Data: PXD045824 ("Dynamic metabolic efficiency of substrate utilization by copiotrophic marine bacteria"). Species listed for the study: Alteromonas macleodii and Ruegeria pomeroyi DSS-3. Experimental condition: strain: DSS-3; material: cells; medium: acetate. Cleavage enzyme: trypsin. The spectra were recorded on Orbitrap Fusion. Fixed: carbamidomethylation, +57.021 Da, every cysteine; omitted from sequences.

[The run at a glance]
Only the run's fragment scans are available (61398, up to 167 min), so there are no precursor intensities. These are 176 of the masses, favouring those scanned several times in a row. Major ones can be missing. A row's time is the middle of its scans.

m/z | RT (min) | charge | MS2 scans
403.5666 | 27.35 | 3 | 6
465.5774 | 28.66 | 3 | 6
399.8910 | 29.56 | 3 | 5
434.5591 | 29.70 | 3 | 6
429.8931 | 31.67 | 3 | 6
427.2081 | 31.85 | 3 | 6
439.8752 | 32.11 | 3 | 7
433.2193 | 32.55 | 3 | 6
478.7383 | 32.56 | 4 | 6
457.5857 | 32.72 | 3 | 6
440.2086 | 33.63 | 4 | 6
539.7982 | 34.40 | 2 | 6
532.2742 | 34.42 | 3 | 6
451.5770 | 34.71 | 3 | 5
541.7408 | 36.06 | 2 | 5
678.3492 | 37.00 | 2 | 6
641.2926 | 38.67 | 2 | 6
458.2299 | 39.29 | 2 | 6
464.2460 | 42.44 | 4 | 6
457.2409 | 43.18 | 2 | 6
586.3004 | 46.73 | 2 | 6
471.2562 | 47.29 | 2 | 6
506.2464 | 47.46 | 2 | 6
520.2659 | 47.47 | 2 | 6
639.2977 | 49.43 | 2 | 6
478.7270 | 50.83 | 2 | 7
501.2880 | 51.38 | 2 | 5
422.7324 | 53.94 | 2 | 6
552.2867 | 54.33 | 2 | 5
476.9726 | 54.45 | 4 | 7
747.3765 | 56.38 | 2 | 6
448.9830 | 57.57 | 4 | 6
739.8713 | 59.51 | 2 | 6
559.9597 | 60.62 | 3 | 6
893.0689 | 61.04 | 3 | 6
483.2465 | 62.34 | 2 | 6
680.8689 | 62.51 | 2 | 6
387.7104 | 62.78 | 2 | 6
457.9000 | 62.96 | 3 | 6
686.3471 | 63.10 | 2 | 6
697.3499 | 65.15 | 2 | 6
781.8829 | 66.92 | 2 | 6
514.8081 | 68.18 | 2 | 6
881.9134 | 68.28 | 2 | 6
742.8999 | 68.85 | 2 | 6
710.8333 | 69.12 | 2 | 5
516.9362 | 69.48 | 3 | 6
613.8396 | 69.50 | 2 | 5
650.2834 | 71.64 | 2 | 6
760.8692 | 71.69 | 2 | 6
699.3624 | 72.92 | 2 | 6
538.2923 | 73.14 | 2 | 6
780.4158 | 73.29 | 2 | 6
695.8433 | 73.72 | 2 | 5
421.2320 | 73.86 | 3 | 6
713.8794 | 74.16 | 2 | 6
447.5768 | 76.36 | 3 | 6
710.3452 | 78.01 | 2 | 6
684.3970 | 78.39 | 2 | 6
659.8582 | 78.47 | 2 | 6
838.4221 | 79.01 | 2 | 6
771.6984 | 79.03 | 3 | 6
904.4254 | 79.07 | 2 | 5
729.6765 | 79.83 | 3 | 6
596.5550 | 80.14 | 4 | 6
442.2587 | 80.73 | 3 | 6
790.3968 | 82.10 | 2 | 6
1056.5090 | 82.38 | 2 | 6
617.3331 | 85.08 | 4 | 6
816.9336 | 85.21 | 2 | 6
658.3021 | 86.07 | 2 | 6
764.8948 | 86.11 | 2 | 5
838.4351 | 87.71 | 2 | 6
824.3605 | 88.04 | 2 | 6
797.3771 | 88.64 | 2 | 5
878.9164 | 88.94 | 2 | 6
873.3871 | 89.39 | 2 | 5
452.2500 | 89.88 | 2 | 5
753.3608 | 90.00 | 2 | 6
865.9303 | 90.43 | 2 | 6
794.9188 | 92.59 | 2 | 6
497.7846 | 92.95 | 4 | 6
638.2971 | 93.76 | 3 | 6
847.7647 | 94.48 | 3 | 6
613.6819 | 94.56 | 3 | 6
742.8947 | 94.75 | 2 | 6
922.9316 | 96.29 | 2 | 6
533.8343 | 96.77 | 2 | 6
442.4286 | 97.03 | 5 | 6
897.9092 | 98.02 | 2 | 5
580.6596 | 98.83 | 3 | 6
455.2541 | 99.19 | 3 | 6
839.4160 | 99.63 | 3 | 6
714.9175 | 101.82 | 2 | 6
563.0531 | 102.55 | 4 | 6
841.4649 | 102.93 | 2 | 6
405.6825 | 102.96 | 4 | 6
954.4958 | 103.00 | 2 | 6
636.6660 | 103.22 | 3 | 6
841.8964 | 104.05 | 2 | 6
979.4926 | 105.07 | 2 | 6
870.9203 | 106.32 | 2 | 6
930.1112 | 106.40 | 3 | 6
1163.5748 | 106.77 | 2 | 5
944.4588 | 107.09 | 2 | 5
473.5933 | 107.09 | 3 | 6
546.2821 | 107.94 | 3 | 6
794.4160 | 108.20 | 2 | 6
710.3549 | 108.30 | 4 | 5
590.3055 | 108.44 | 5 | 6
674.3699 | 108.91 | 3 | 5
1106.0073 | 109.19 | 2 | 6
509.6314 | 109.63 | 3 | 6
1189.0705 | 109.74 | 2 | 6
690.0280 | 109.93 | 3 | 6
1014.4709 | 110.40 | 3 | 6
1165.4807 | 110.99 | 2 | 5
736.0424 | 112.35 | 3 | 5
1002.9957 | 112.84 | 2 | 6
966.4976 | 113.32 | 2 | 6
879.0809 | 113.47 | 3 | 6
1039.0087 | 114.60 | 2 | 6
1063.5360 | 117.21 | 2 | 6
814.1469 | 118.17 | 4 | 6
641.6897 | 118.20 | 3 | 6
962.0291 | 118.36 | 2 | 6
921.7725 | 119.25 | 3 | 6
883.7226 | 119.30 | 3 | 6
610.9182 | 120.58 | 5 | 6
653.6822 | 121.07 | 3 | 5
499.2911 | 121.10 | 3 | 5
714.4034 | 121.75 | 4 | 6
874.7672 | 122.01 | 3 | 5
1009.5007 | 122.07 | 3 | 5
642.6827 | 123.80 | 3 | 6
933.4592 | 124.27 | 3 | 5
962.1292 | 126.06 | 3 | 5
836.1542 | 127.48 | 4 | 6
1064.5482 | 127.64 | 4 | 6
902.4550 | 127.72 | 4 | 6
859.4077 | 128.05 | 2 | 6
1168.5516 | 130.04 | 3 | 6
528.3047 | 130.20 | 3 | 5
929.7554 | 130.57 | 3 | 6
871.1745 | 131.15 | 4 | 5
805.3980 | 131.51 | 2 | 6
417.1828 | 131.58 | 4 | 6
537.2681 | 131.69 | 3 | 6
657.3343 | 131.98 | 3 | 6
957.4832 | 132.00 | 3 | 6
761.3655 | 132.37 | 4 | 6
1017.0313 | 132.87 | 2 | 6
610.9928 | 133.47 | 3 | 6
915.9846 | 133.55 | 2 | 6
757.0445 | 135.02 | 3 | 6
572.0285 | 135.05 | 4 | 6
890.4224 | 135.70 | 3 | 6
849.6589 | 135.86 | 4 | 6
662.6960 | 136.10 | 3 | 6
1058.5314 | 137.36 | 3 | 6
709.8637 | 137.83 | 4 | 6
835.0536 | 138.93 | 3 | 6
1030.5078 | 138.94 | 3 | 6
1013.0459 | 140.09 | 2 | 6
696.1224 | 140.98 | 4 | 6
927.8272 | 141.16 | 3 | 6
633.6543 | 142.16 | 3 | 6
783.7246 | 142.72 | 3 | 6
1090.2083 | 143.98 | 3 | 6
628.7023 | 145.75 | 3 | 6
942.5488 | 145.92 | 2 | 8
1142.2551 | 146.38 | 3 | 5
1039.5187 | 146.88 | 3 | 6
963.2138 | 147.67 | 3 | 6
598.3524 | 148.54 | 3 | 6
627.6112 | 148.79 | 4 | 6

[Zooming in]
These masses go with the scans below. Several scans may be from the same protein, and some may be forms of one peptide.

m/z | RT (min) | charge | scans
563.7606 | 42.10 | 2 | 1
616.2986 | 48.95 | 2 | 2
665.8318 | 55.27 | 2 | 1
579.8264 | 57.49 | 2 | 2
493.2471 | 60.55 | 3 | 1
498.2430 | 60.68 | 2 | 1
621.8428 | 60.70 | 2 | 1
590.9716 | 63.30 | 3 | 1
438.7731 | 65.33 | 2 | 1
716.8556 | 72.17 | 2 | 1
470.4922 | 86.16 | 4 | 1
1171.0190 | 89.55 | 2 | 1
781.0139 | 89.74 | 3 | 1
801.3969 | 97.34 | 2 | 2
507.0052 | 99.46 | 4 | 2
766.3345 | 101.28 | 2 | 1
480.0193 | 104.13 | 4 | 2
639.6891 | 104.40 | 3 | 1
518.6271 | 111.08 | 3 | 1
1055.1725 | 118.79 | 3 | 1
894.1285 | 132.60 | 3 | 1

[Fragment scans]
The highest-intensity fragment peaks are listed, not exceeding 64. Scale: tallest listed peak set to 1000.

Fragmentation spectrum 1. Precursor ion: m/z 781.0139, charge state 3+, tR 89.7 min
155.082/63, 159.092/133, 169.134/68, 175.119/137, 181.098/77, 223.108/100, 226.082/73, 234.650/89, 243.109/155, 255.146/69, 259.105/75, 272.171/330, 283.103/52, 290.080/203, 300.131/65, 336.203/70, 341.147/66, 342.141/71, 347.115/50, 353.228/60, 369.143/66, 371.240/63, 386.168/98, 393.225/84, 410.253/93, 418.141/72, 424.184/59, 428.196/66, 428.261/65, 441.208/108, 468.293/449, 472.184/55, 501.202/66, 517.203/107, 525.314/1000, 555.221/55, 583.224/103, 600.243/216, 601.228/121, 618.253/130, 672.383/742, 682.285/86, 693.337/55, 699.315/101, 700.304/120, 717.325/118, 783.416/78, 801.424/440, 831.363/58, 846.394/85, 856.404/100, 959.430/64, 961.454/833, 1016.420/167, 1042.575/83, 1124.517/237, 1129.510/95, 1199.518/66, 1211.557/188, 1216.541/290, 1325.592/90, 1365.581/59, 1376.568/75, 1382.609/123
Sequences that fit:
* VGDNMTVNQGNSYCEFGPVRP (confidence 99%)
Assigned peaks:
- y5, 525.314
- y8, 961.454
- y6, 672.383
- y4, 468.293
- y7, 801.424
- y2, 272.171
- y9, 1124.517
- b6-H2O, 600.243
- internal CE, 290.080
- y10, 1211.557
- internal NQ, 243.109
- b6, 618.253
- y12, 1382.609
- b6-NH3, 601.228
- b7-NH3, 700.304
- b7, 717.325
- b5, 517.203
- b7-H2O, 699.315
- b4, 386.168
- internal GPVR, 410.253
- y11, 1325.592
- y4++, 234.650
- y7-H2O, 783.416
- internal GNS, 259.105
- internal GDNM, 418.141
- y2-NH3, 255.146
- b4-NH3, 369.143
- b12-H2O, 1199.518
- internal NQG, 300.131
- b9, 959.430
- internal GP, 155.082
- y3, 371.240
- y3-H2O, 353.228
- y12-NH3, 1365.581
- b8, 831.363
Probable second peptide in the scan: WCSLCYENGAFR [z=2] - y1 175.119, b2 347.115, y3 393.225, y8 1016.420, y9 1129.510, y10 1216.541, y11 1376.568

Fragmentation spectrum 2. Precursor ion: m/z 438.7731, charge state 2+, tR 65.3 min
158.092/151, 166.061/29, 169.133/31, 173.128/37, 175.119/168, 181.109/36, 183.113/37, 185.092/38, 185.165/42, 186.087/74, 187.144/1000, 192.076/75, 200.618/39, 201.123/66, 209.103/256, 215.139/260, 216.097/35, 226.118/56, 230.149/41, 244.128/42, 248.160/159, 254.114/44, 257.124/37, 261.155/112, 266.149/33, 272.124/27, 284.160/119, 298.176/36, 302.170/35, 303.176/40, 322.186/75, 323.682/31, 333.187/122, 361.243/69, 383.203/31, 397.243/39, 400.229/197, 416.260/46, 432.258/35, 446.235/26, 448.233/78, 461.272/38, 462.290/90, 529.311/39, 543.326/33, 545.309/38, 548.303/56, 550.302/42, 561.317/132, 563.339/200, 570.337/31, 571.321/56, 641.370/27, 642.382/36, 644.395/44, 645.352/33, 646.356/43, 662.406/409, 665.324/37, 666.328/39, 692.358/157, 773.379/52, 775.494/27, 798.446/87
Sequences that fit:
* TLVTTLTK (confidence 99%)
Assigned peaks:
- a2, 187.144
- y6, 662.406
- b2, 215.139
- y5, 563.339
- y2, 248.160
- internal VTT-H2O, 284.160
- y4, 462.290
- y3, 361.243
- internal VT, 201.123
- y6-H2O, 644.395
- y2-H2O, 230.149
- b4-H2O, 397.243
- internal VT-H2O, 183.113
- internal VT-CO, 173.128
- internal VTT, 302.170
- y7, 775.494
Probable second peptide in the scan: AHIDIDPSSINK [z=3] - b2 209.103, y2 261.155, b3 322.186, y4 461.272, y5 548.303, y6 645.352, b6 665.324

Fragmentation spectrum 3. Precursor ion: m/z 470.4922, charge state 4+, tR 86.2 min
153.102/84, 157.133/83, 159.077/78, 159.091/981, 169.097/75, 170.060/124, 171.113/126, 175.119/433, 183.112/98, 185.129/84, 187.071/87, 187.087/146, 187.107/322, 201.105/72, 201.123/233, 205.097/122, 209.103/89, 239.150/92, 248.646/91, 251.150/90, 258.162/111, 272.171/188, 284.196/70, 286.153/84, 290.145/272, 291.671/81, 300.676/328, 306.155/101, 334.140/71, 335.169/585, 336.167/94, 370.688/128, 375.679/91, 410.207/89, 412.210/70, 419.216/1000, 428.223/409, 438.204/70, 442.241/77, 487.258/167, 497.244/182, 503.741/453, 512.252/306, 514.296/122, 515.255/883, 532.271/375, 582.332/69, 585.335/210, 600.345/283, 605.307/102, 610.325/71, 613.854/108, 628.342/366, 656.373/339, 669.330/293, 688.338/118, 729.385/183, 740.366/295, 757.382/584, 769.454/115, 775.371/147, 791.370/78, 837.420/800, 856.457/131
Sequences that fit:
* VRGDSLEVWPAHLEDR (confidence 99%)
Assigned peaks:
- y7++, 419.216
- imm(W), 159.091
- b5, 515.255
- y7, 837.420
- y5++, 335.169
- b7, 757.382
- y8-NH3++, 503.741
- y1, 175.119
- b4, 428.223
- y4, 532.271
- b6, 628.342
- y8++, 512.252
- y6, 740.366
- y5, 669.330
- a6, 600.345
- y2, 290.145
- internal SL, 201.123
- a7, 729.385
- b5-H2O, 497.244
- a5, 487.258
- y13-NH3++, 775.371
- b8, 856.457
- y6++, 370.688
- internal VW-CO, 258.162
- internal PAH, 306.155
- internal SL-H2O, 183.112
- b2-NH3, 239.150
- internal HL, 251.150
- internal AH, 209.103
- internal VW, 286.153
- internal PA, 169.097
- b6-H2O, 610.325

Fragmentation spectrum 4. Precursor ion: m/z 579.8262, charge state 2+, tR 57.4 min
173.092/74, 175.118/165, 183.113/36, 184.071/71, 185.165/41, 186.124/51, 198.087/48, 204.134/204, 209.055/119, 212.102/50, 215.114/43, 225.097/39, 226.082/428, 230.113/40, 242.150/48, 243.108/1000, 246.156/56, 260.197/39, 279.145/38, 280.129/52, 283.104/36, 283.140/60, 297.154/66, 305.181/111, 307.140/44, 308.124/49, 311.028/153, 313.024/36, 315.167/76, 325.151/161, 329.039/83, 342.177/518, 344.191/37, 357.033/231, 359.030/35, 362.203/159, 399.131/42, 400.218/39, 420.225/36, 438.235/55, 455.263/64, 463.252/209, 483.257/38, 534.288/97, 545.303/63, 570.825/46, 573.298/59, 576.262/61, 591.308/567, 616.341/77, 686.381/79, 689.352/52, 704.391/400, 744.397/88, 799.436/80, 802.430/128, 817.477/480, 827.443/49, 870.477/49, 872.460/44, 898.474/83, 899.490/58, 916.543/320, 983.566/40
Sequences that fit:
* NQVLLGATGTGK (confidence 99%)
Assigned peaks:
- b2, 243.108
- y7, 591.308
- b3, 342.177
- y9, 817.477
- b2-NH3, 226.082
- y8, 704.391
- y10, 916.543
- y5, 463.252
- y2, 204.134
- b3-NH3, 325.151
- y4, 362.203
- y3, 305.181
- y6, 534.288
- y8-H2O, 686.381
- b4, 455.263
- y7-H2O, 573.298
- b4-NH3, 438.235
- y2-H2O, 186.124
- internal GAT-H2O, 212.102
- internal LGA, 242.150
- prec-H2O++, 570.825
- a2, 215.114
- internal GAT, 230.113
- b2-H2O, 225.097
- y4-H2O, 344.191
Probable second peptide in the scan: TALQQAGIEAR [z=2] - b2 173.092, y1 175.118, y2 246.156, y5 545.303, y6 616.341, y7 744.397, y8 872.460

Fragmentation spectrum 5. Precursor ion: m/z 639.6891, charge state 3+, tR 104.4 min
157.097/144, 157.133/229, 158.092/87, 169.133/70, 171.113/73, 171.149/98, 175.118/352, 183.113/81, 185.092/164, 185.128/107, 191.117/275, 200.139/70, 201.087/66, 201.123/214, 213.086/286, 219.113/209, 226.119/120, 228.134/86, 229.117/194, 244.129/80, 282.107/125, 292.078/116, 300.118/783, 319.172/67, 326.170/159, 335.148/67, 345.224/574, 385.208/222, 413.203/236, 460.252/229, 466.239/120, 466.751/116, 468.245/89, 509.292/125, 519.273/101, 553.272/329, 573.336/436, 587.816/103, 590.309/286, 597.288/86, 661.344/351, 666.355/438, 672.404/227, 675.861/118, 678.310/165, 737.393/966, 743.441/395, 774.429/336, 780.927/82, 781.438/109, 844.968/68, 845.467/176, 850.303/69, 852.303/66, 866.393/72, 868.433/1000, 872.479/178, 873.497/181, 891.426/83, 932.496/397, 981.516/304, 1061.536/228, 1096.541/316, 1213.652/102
Sequences that fit:
* IDKPLHGGNLEAVLDGLR (confidence 99%)
Assigned peaks:
- y3, 345.224
- y5, 573.336
- b9, 932.496
- y7, 743.441
- y1, 175.118
- y4, 460.252
- y6, 672.404
- internal VLDG, 385.208
- a2, 201.123
- b2, 229.117
- y8, 872.479
- y13++, 675.861
- b9++, 466.751
- b11++, 587.816
- y12, 1213.652
- y1-NH3, 158.092
- y15++, 780.927
- y16++, 844.968

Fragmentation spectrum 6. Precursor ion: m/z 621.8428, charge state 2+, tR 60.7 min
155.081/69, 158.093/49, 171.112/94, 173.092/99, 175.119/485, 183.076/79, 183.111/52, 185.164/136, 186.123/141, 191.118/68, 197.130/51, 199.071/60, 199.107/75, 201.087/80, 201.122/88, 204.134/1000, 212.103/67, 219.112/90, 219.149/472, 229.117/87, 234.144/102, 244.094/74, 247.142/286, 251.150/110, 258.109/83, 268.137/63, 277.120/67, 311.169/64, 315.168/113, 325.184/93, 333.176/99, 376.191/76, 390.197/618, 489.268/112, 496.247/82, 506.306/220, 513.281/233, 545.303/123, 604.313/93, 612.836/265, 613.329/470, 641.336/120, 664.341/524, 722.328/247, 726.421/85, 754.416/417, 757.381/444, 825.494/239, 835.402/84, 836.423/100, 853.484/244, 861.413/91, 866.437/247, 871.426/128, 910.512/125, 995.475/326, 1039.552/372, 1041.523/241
Sequences that fit:
* QRLDQLVGEGK (confidence 99%)
Assigned peaks:
- y2, 204.134
- y4, 390.197
- prec-NH3++, 613.329
- b6, 754.416
- b9, 1039.552
- prec-H2O++, 612.836
- b7, 853.484
- a7, 825.494
- b4, 513.281
- y2-H2O, 186.123
- b8, 910.512
- b5, 641.336
- y3-H2O, 315.168
- y5, 489.268
- y3, 333.176
- internal LD-CO, 201.122
- internal LD, 229.117
- a6, 726.421
- b4-NH3, 496.247
- internal DQ, 244.094
- b2-NH3, 268.137
Probable second peptide in the scan: EAGLNPDQEIR [z=2] - y1 175.119, b2 201.087, b3 258.109, y4 545.303, y6 757.381, y7 871.426

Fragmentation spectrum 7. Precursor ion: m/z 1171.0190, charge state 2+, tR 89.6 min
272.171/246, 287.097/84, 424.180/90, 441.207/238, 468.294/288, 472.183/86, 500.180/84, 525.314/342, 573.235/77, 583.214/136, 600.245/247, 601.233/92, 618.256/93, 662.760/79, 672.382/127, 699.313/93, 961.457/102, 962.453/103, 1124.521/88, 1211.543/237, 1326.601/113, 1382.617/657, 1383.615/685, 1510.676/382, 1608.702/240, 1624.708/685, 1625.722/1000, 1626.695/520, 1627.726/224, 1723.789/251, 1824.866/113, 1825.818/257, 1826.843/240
The same neutral mass as scan 1, in a different charge state and at about the same time. The peaks in common include scan 1's y2, y4, y5, y6, y8, y9, y10 and y12.
Sequences that fit:
* VGDNMTVNQGNSYCEFGPVRP (confidence 99%)
Assigned peaks:
- y14 M+1, 1625.722
- y14, 1624.708
- y12 M+1, 1383.615
- y12, 1382.617
- y13, 1510.676
- y5, 525.314
- y4, 468.294
- y15, 1723.789
- b6-H2O, 600.245
- y2, 272.171
- y10, 1211.543
- y6, 672.382
- y8 M+1, 962.453
- y8, 961.457
- b6, 618.256
- b7-H2O, 699.313
- b6-NH3, 601.233
- y9, 1124.521
- b5-NH3, 500.180
- internal GDN, 287.097

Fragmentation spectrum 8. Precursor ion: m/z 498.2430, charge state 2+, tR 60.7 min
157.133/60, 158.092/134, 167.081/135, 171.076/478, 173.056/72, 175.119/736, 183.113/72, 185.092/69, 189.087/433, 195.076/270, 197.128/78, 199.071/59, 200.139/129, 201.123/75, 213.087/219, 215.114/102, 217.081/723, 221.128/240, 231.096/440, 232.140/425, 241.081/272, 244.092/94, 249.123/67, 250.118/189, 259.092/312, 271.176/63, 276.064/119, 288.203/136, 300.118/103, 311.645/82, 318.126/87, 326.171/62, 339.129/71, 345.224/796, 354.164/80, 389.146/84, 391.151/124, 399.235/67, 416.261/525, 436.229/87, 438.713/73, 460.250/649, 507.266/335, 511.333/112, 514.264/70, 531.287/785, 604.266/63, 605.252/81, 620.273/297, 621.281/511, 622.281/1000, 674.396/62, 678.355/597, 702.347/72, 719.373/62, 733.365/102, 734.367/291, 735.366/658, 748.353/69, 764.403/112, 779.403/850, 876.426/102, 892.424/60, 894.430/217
Sequences that fit:
* TDTFDQIR (confidence 99%)
Assigned peaks:
- y6, 779.403
- y4, 531.287
- y1, 175.119
- b2, 217.081
- y5, 678.355
- y3, 416.261
- a2, 189.087
- y7, 894.430
- y2, 288.203
- y1-NH3, 158.092
- b3-H2O, 300.118
- y7-H2O, 876.426
- b3, 318.126
- y7-H2O++, 438.713
- y4-NH3, 514.264
- y3-NH3, 399.235
- y2-NH3, 271.176
- b2-H2O, 199.071

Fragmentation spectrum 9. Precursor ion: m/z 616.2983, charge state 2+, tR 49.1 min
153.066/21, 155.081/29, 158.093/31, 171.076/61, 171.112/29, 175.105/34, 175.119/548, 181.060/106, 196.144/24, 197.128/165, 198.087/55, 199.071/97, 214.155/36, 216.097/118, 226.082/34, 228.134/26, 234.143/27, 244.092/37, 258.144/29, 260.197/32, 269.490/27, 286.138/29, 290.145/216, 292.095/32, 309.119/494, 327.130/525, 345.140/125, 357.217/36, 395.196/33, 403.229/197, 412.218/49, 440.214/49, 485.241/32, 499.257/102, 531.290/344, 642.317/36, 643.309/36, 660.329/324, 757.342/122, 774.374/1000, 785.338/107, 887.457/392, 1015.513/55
Sequences that fit:
* ESQINEQIDR (confidence 99%)
Assigned peaks:
- y6, 774.374
- y1, 175.119
- b3-H2O, 327.130
- y7, 887.457
- y4, 531.290
- y5, 660.329
- y2, 290.145
- y3, 403.229
- b3, 345.140
- y6-NH3, 757.342
- internal SQ, 216.097
- y8-H2O++, 499.257
- b2-H2O, 199.071
- internal SQ-H2O, 198.087
- y8, 1015.513
- b4-H2O, 440.214
- internal NE, 244.092
- y5-NH3, 643.309
- y5-H2O, 642.317
- internal NE-H2O, 226.082
- y1-NH3, 158.093
- internal IN, 228.134

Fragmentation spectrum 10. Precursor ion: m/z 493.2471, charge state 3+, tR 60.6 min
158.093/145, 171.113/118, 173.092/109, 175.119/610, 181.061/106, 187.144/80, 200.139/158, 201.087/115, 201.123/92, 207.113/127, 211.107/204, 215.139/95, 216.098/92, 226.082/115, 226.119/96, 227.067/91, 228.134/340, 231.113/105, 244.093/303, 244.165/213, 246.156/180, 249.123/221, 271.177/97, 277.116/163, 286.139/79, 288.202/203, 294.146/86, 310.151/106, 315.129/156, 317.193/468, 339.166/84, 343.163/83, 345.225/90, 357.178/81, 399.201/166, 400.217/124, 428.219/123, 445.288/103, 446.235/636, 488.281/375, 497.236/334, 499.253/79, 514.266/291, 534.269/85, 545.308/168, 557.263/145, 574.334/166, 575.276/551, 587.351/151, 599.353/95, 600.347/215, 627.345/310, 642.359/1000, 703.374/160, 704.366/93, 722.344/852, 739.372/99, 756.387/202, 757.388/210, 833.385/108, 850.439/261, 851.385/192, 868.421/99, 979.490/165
Sequences that fit:
* KAAENLEFEEAAR (confidence 99%)
Assigned peaks:
- y6, 722.344
- y4, 446.235
- y1, 175.119
- y5, 575.276
- y3, 317.193
- internal NL, 228.134
- b5-NH3, 497.236
- b6, 627.345
- internal EN, 244.093
- b5, 514.266
- b5-NH3++, 249.123
- b7, 756.387
- y7, 851.385
- y2, 246.156
- internal EF, 277.116
- b2, 200.139
- internal AEN, 315.129
- y1-NH3, 158.093
- y5-H2O, 557.263
- b4, 400.217
- y4-H2O, 428.219
- internal EN-H2O, 226.082
- internal AE, 201.087
- internal AE-CO, 173.092
- y7-H2O, 833.385
- b3, 271.177
- a6, 599.353
- internal EN-CO, 216.098
- internal ENL-H2O, 339.166
- internal ENL, 357.178

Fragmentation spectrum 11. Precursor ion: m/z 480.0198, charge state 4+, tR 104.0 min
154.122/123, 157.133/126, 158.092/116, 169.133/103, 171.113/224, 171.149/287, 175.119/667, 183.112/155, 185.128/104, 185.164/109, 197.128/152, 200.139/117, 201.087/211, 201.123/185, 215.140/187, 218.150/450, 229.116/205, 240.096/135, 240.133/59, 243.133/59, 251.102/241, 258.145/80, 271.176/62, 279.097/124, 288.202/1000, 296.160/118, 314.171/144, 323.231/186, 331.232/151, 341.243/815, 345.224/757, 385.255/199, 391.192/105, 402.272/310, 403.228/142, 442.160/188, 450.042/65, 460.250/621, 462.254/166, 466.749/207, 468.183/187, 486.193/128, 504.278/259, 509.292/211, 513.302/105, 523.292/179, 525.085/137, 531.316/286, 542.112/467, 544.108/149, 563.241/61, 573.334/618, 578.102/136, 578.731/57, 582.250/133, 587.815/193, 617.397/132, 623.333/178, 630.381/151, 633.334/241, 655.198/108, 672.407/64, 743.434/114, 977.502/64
The same neutral mass as scan 5, in a different charge state and at about the same time. Recurring here: that scan's b9++, b11++, y1, y3, y4, y5, y6 and y7.
Sequences that fit:
* IDKPLHGGNLEAVLDGLR (confidence 99%)
Assigned peaks:
- y2, 288.202
- y3, 345.224
- y1, 175.119
- y4, 460.250
- y5, 573.334
- b9++, 466.749
- b2, 229.116
- b11++, 587.815
- a2, 201.123
- b10++, 523.292
- b12++, 623.333
- internal LEA, 314.171
- internal LEA-H2O, 296.160
- y1-NH3, 158.092
- y7, 743.434
- y6, 672.407
- y2-NH3, 271.176

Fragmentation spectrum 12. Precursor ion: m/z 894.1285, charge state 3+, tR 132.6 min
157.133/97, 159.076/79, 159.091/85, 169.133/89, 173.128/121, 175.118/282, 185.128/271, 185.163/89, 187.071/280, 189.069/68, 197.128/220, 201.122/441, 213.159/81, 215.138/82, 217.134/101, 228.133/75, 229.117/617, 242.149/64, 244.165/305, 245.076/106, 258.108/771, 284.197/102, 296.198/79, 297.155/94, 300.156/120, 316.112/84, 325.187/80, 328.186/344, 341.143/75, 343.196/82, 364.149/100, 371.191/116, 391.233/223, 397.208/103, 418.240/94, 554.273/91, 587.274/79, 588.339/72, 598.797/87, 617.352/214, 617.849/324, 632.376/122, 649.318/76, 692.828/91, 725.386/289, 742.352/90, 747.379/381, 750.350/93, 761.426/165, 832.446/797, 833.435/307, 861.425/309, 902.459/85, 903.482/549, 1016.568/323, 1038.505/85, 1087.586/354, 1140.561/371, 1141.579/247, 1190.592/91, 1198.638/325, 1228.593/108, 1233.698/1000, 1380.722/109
Sequences that fit:
* ADALADEIATTFDLPAGAVIHQEALK (confidence 60%)
Assigned peaks:
- y12, 1233.698
- b3, 258.108
- y12++ M+1, 617.849
- y6, 725.386
- b2, 187.071
- y12++, 617.352
- internal DAL, 300.156
- b4, 371.191
- internal DLPA, 397.208
- internal AVI, 284.197
- internal TFD, 364.149
- internal PAGA, 297.155
- internal ADE, 316.112
- a4, 343.196
- a2, 159.076
- internal GAV, 228.133
- y5, 588.339

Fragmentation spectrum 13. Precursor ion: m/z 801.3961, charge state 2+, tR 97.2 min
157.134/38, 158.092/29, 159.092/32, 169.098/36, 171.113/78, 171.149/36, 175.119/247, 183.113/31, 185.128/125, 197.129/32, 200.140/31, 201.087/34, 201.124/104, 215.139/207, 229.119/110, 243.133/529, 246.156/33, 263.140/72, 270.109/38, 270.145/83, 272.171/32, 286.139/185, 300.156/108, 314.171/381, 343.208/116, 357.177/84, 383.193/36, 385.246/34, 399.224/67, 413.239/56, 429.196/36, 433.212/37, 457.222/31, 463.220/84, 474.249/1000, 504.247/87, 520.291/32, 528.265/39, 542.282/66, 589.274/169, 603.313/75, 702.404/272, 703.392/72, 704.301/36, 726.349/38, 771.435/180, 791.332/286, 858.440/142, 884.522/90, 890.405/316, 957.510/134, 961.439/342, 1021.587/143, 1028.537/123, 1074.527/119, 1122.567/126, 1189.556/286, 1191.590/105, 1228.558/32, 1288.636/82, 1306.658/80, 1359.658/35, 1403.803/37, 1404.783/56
Sequences that fit:
* LEAVDLAVSDDPMAR (confidence 99%)
Assigned peaks:
- y4, 474.249
- b2, 243.133
- b3, 314.171
- y9, 961.439
- y8, 890.405
- y11, 1189.556
- y7, 791.332
- y1, 175.119
- a2, 215.139
- internal AVD, 286.139
- y5, 589.274
- internal LA, 185.128
- y10, 1074.527
- internal DL, 229.119
- internal EAV, 300.156
- internal DL-CO, 201.124
- internal AV, 171.113
- internal AVDL, 399.224
- b4, 413.239
- b5, 528.265
- internal LA-CO, 157.134
- y6, 704.301
- y13, 1359.658
- a4, 385.246
- internal EA, 201.087
- y2, 246.156
- y4-NH3, 457.222
- y1-NH3, 158.092

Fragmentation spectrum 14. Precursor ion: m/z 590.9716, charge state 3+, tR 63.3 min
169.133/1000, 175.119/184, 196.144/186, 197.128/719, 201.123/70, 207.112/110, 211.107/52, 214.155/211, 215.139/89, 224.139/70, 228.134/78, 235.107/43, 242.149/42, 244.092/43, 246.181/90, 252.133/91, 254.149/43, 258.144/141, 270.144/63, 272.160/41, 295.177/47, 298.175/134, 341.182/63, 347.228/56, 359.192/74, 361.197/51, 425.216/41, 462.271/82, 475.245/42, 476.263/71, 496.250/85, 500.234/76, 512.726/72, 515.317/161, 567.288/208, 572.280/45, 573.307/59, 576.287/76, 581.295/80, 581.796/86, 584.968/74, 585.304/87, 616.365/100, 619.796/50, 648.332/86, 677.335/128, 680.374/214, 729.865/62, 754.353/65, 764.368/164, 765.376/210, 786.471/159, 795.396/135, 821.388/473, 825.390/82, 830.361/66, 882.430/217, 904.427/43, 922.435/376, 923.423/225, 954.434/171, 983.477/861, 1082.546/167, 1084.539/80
Sequences that fit:
* QIAYNEEHGITPATVK (confidence 99%)
Assigned peaks:
- a2, 214.155
- y14++, 765.376
- y5, 515.317
- y8, 786.471
- y6, 616.365
- internal TPA-H2O, 252.133
- y2, 246.181
- prec-H2O+++ M+1, 585.304
- y12++, 648.332
- y9++, 462.271
- prec-H2O+++, 584.968
- b9-H2O++, 512.726
- y4-NH3++, 201.123
- b2-H2O, 224.139
- b7-H2O, 830.361
- b14-H2O++, 754.353
- internal TPA, 270.144
- y13++, 729.865
- y3, 347.228
- b11-H2O++, 619.796
- b3-H2O, 295.177
- b5-H2O, 572.280
- internal GIT-H2O, 254.149
- b2, 242.149
- internal GIT, 272.160
Probable second peptide in the scan: SGLTGSTTNWR [z=2] - y1 175.119, b3 258.144, b4 359.192, y2 361.197, y4 576.287, y5 677.335, y6 764.368, y7 821.388, y8 922.435

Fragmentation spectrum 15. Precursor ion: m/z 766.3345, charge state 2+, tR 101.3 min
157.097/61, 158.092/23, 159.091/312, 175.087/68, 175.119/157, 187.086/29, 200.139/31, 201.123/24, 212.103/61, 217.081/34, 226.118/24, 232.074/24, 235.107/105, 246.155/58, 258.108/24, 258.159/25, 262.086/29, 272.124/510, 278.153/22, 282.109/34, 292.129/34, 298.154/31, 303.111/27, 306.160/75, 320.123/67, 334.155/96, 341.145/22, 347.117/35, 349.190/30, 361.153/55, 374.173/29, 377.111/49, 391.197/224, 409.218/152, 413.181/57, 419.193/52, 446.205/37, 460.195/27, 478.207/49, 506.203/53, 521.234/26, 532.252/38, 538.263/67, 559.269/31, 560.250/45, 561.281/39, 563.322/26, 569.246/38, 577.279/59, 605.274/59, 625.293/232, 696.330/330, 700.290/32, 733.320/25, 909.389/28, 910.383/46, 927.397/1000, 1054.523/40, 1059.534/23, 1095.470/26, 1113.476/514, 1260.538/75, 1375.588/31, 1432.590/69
Sequences that fit:
* VGDFWCAASEYAR (confidence 99%)
Assigned peaks:
- y8, 927.397
- y9, 1113.476
- b3, 272.124
- y6, 696.330
- imm(W), 159.091
- y5, 625.293
- a4, 391.197
- y1, 175.119
- y3, 409.218
- internal YA, 235.107
- internal FW, 334.155
- internal FW-CO, 306.160
- y10, 1260.538
- y12, 1432.590
- y4, 538.263
- internal GDF, 320.123
- b2, 157.097
- b5, 605.274
- a5, 577.279
- y2, 246.155
- internal GDFW, 506.203
- b4, 419.193
- internal WC, 347.117
- internal SE, 217.081
- y8-H2O, 909.389
- internal CAA, 303.111
- y4-NH3, 521.234
- y9-H2O, 1095.470
- internal CA, 232.074
- y1-NH3, 158.092

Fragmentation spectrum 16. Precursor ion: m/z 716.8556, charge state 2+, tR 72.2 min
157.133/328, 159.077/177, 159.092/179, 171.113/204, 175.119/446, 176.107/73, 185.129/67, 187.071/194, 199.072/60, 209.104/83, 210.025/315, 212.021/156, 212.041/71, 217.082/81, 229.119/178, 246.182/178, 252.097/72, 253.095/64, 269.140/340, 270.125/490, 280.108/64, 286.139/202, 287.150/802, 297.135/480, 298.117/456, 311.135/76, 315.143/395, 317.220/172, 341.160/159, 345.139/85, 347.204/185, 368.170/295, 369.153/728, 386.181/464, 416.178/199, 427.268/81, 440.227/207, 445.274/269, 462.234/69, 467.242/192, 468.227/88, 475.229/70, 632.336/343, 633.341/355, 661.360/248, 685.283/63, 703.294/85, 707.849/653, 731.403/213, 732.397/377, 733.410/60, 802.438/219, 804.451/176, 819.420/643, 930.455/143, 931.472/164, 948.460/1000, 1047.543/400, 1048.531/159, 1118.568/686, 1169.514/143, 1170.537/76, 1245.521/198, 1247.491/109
Sequences that fit:
* QWAVESASEQAVK (confidence 99%)
Assigned peaks:
- y9, 948.460
- a2, 287.150
- b3-NH3, 369.153
- y11, 1118.568
- prec-H2O++, 707.849
- y8, 819.420
- b2-H2O, 297.135
- b3, 386.181
- b2-NH3, 298.117
- y10, 1047.543
- b2, 315.143
- y7, 732.397
- b3-H2O, 368.170
- y4, 445.274
- y6, 661.360
- internal AV, 171.113
- internal ASEQ, 416.178
- b4-H2O, 467.242
- imm(W), 159.092
- internal VE, 229.119
- y2, 246.182
- internal SA, 159.077
- y3, 317.220
- y9-H2O, 930.455
- b11-H2O, 1169.514
- b4-NH3, 468.227
- internal SEQ, 345.139
- y4-H2O, 427.268
- internal ES, 217.082
- internal ES-H2O, 199.072

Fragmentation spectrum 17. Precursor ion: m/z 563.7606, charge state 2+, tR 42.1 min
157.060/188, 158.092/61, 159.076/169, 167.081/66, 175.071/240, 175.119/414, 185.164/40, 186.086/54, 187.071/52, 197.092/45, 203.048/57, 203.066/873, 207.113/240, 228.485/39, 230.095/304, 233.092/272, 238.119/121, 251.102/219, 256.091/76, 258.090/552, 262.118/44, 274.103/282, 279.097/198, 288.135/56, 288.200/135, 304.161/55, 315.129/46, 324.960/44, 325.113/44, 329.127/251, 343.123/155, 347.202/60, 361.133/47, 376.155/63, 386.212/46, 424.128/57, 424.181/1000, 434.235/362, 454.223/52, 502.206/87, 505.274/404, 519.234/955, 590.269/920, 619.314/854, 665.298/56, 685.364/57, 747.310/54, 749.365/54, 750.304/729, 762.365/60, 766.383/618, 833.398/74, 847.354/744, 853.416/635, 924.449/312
Sequences that fit:
* SDASFNASTAR (confidence 99%)
Assigned peaks:
- b2, 203.066
- y6, 619.314
- y8, 853.416
- y7, 766.383
- y1, 175.119
- y5, 505.274
- y4, 434.235
- y9, 924.449
- b3, 274.103
- a2, 175.071
- internal AS, 159.076
- b4-H2O, 343.123
- b3-H2O, 256.091
- y1-NH3, 158.092
- y3, 347.202
- internal NA, 186.086
- internal DA, 187.071
- b4, 361.133
- internal FN, 262.118
Probable second peptide in the scan: YDPCAPCSR [z=2] - b2 279.097, y4 519.234, y5 590.269, y6 750.304, y7 847.354

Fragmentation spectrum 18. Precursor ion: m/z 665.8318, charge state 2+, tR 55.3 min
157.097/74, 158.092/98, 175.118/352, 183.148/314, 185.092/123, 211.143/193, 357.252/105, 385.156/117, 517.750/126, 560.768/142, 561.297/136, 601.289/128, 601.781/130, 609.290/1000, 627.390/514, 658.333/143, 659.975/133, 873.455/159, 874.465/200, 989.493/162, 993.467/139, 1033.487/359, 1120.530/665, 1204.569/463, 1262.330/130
Sequences that fit:
* LPSCMDNRPLK (confidence 99%)
Assigned peaks:
- y10++, 609.290
- y9, 1120.530
- y5, 627.390
- y8, 1033.487
- a2, 183.148
- b2, 211.143
- y7, 873.455
- y9++, 560.768
- internal PS, 185.092
- y3, 357.252
- internal PS-CO, 157.097

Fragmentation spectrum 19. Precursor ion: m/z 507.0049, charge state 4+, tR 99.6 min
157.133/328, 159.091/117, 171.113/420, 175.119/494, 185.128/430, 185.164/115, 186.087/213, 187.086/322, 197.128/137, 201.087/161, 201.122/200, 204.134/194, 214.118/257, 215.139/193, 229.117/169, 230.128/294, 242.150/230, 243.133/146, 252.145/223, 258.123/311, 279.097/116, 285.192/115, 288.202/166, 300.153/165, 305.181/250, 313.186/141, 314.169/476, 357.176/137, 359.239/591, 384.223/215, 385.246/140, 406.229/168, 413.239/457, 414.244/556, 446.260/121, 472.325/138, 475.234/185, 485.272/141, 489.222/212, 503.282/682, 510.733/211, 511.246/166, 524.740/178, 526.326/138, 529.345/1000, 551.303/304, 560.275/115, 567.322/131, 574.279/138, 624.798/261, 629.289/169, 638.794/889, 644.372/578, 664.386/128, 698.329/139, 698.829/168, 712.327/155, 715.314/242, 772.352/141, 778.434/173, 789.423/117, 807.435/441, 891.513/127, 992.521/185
Sequences that fit: no confident match

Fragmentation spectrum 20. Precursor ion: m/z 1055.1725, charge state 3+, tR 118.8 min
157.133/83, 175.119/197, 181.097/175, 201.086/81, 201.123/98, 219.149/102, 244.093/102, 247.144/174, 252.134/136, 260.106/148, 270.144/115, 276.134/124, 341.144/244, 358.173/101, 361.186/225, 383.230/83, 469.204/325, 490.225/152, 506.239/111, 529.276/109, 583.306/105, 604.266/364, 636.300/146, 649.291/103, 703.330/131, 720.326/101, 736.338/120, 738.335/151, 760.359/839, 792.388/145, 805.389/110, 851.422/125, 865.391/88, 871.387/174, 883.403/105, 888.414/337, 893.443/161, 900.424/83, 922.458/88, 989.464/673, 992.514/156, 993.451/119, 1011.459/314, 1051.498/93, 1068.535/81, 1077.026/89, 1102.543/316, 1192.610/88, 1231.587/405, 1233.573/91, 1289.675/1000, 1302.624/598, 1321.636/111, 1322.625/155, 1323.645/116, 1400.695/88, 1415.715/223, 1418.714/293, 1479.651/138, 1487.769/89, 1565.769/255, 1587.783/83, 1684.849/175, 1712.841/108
Sequences that fit:
* FVMQTEFQPAGDQPTAIAELTQGVNEGER (confidence 99%)
Assigned peaks:
- y7, 760.359
- y9, 989.464
- y12, 1302.624
- y11, 1231.587
- y5, 604.266
- y8, 888.414
- internal PAGDQ, 469.204
- y10, 1102.543
- b8, 1011.459
- internal DQP, 341.144
- y3, 361.186
- y13, 1415.715
- y1, 175.119
- y3++, 181.097
- y16, 1684.849
- y8-NH3, 871.387
- b2, 247.144
- y4, 490.225
- internal MQ, 260.106
- b13, 1479.651
- internal PTA-H2O, 252.134
- y6, 703.330
- internal FQ, 276.134
- b6, 736.338
- b8-H2O, 993.451
- internal PTA, 270.144
- b4, 506.239
- b7, 883.403
- internal PTAIAE, 583.306
- a2, 219.149
- internal DQ, 244.093
- y21++, 1077.026
- b7-H2O, 865.391
- internal PTAI, 383.230
- y15, 1587.783
- internal AE, 201.086

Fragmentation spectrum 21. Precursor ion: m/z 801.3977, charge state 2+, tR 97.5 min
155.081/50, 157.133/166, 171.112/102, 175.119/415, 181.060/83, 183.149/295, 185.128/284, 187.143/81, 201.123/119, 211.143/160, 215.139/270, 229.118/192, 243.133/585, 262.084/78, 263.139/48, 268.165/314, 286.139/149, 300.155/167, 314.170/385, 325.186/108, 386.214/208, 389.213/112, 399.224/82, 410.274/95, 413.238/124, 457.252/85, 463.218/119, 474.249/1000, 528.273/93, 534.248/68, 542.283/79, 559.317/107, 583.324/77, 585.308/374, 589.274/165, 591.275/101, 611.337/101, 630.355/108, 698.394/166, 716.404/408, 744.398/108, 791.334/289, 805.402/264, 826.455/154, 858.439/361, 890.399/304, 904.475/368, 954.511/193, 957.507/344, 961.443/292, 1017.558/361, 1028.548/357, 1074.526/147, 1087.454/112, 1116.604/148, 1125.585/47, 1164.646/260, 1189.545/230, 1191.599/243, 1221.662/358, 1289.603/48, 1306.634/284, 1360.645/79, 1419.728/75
Same precursor as scan 13 and at about the same time. Shared peaks include that scan's y1, y4, y5, y7, y8, y9, y10 and y11.
Sequences that fit:
* LEAVDLAVSDDPMAR (confidence 99%)
Assigned peaks:
- y4, 474.249
- b2, 243.133
- y1, 175.119
- b3, 314.170
- y8, 890.399
- y9, 961.443
- y7, 791.334
- a2, 215.139
- y11, 1189.545
- internal EAV, 300.155
- y5, 589.274
- internal AVD, 286.139
- y10, 1074.526
- b4, 413.238
- b5, 528.273
- internal AVDL, 399.224
Probable second peptide in the scan: GEGDEVIVTLSEAER [z=2] - y5 591.275, y7 805.402, y8 904.475, y9 1017.558

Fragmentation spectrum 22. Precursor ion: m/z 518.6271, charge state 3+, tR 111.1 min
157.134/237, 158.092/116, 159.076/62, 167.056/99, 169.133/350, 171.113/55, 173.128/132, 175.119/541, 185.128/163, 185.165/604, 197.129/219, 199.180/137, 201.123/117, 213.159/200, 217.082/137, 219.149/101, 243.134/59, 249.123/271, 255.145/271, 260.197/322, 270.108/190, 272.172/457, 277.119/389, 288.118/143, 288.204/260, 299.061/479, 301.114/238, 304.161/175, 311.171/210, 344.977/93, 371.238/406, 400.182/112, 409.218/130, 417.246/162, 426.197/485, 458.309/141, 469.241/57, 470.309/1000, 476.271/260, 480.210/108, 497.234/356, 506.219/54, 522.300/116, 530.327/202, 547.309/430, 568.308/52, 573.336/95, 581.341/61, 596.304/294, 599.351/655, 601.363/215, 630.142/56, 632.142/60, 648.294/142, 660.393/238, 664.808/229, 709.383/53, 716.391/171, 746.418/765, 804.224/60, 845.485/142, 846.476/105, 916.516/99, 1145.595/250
Sequences that fit:
* VLPVNDAVFEVVPR (confidence 99%)
Assigned peaks:
- y4, 470.309
- y6, 746.418
- y5, 599.351
- a2, 185.165
- y1, 175.119
- internal PVND, 426.197
- y2, 272.172
- y3, 371.238
- internal PVNDA, 497.234
- internal PVNDAV, 596.304
- y2-NH3, 255.145
- y10, 1145.595
- internal NDA, 301.114
- internal PVN, 311.171
- b2, 213.159
- y7, 845.485
- y1-NH3, 158.092
- internal VNDA, 400.182
- y8, 916.516
- y5-H2O, 581.341
- b7, 709.383

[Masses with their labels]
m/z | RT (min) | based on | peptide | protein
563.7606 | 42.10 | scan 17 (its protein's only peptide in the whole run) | SDASFNASTAR | ctaB (rests on one peptide)
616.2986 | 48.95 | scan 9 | ESQINEQIDR | uvrB
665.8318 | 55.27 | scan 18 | LPSCMDNRPLK | uvrB
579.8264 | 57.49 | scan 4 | NQVLLGATGTGK | uvrB
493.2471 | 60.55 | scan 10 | KAAENLEFEEAAR | uvrB
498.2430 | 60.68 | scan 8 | TDTFDQIR | uvrB
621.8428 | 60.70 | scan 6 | QRLDQLVGEGK | uvrB
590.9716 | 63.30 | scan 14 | QIAYNEEHGITPATVK | uvrB
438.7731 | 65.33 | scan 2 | TLVTTLTK | uvrB
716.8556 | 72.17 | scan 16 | QWAVESASEQAVK | uvrB
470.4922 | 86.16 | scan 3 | VRGDSLEVWPAHLEDR | uvrB
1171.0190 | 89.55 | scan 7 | VGDNMTVNQGNSYCEFGPVRP | Uncharacterized protein (Q5LSL6)
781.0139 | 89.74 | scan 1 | VGDNMTVNQGNSYCEFGPVRP | Uncharacterized protein (Q5LSL6)
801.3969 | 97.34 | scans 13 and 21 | LEAVDLAVSDDPMAR | uvrB
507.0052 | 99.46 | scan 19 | not assigned | -
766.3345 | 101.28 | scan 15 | VGDFWCAASEYAR | Uncharacterized protein (Q5LSL6)
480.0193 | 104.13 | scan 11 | IDKPLHGGNLEAVLDGLR | uvrB
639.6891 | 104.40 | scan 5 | IDKPLHGGNLEAVLDGLR | uvrB
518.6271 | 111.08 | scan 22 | VLPVNDAVFEVVPR | Uncharacterized protein (Q5LSL6)
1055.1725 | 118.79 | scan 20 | FVMQTEFQPAGDQPTAIAELTQGVNEGER | uvrB
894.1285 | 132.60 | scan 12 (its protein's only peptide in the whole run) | ADALADEIATTFDLPAGAVIHQEALK (uncertain) | Permease, putative (Q5LRE8), if the peptide is right (rests on one peptide)

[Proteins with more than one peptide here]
- Scans 1, 7, 15 and 22: 3 peptides of Uncharacterized protein (SPO1751, Q5LSL6). These scans cover residues 31-44, 49-61 and 117-137 of its 137 residues.
- Scans 2, 3, 4, 5, 6, 8, 9, 10, 11, 13, 14, 16, 18, 20 and 21: 13 peptides of UvrABC system protein B (uvrB, Q5LVZ9). These scans cover residues 32-72, 139-148, 222-237, 262-269, 296-306, 395-405, 476-483, 602-617, 641-658, 663-675 and 683-710 of its 732 residues.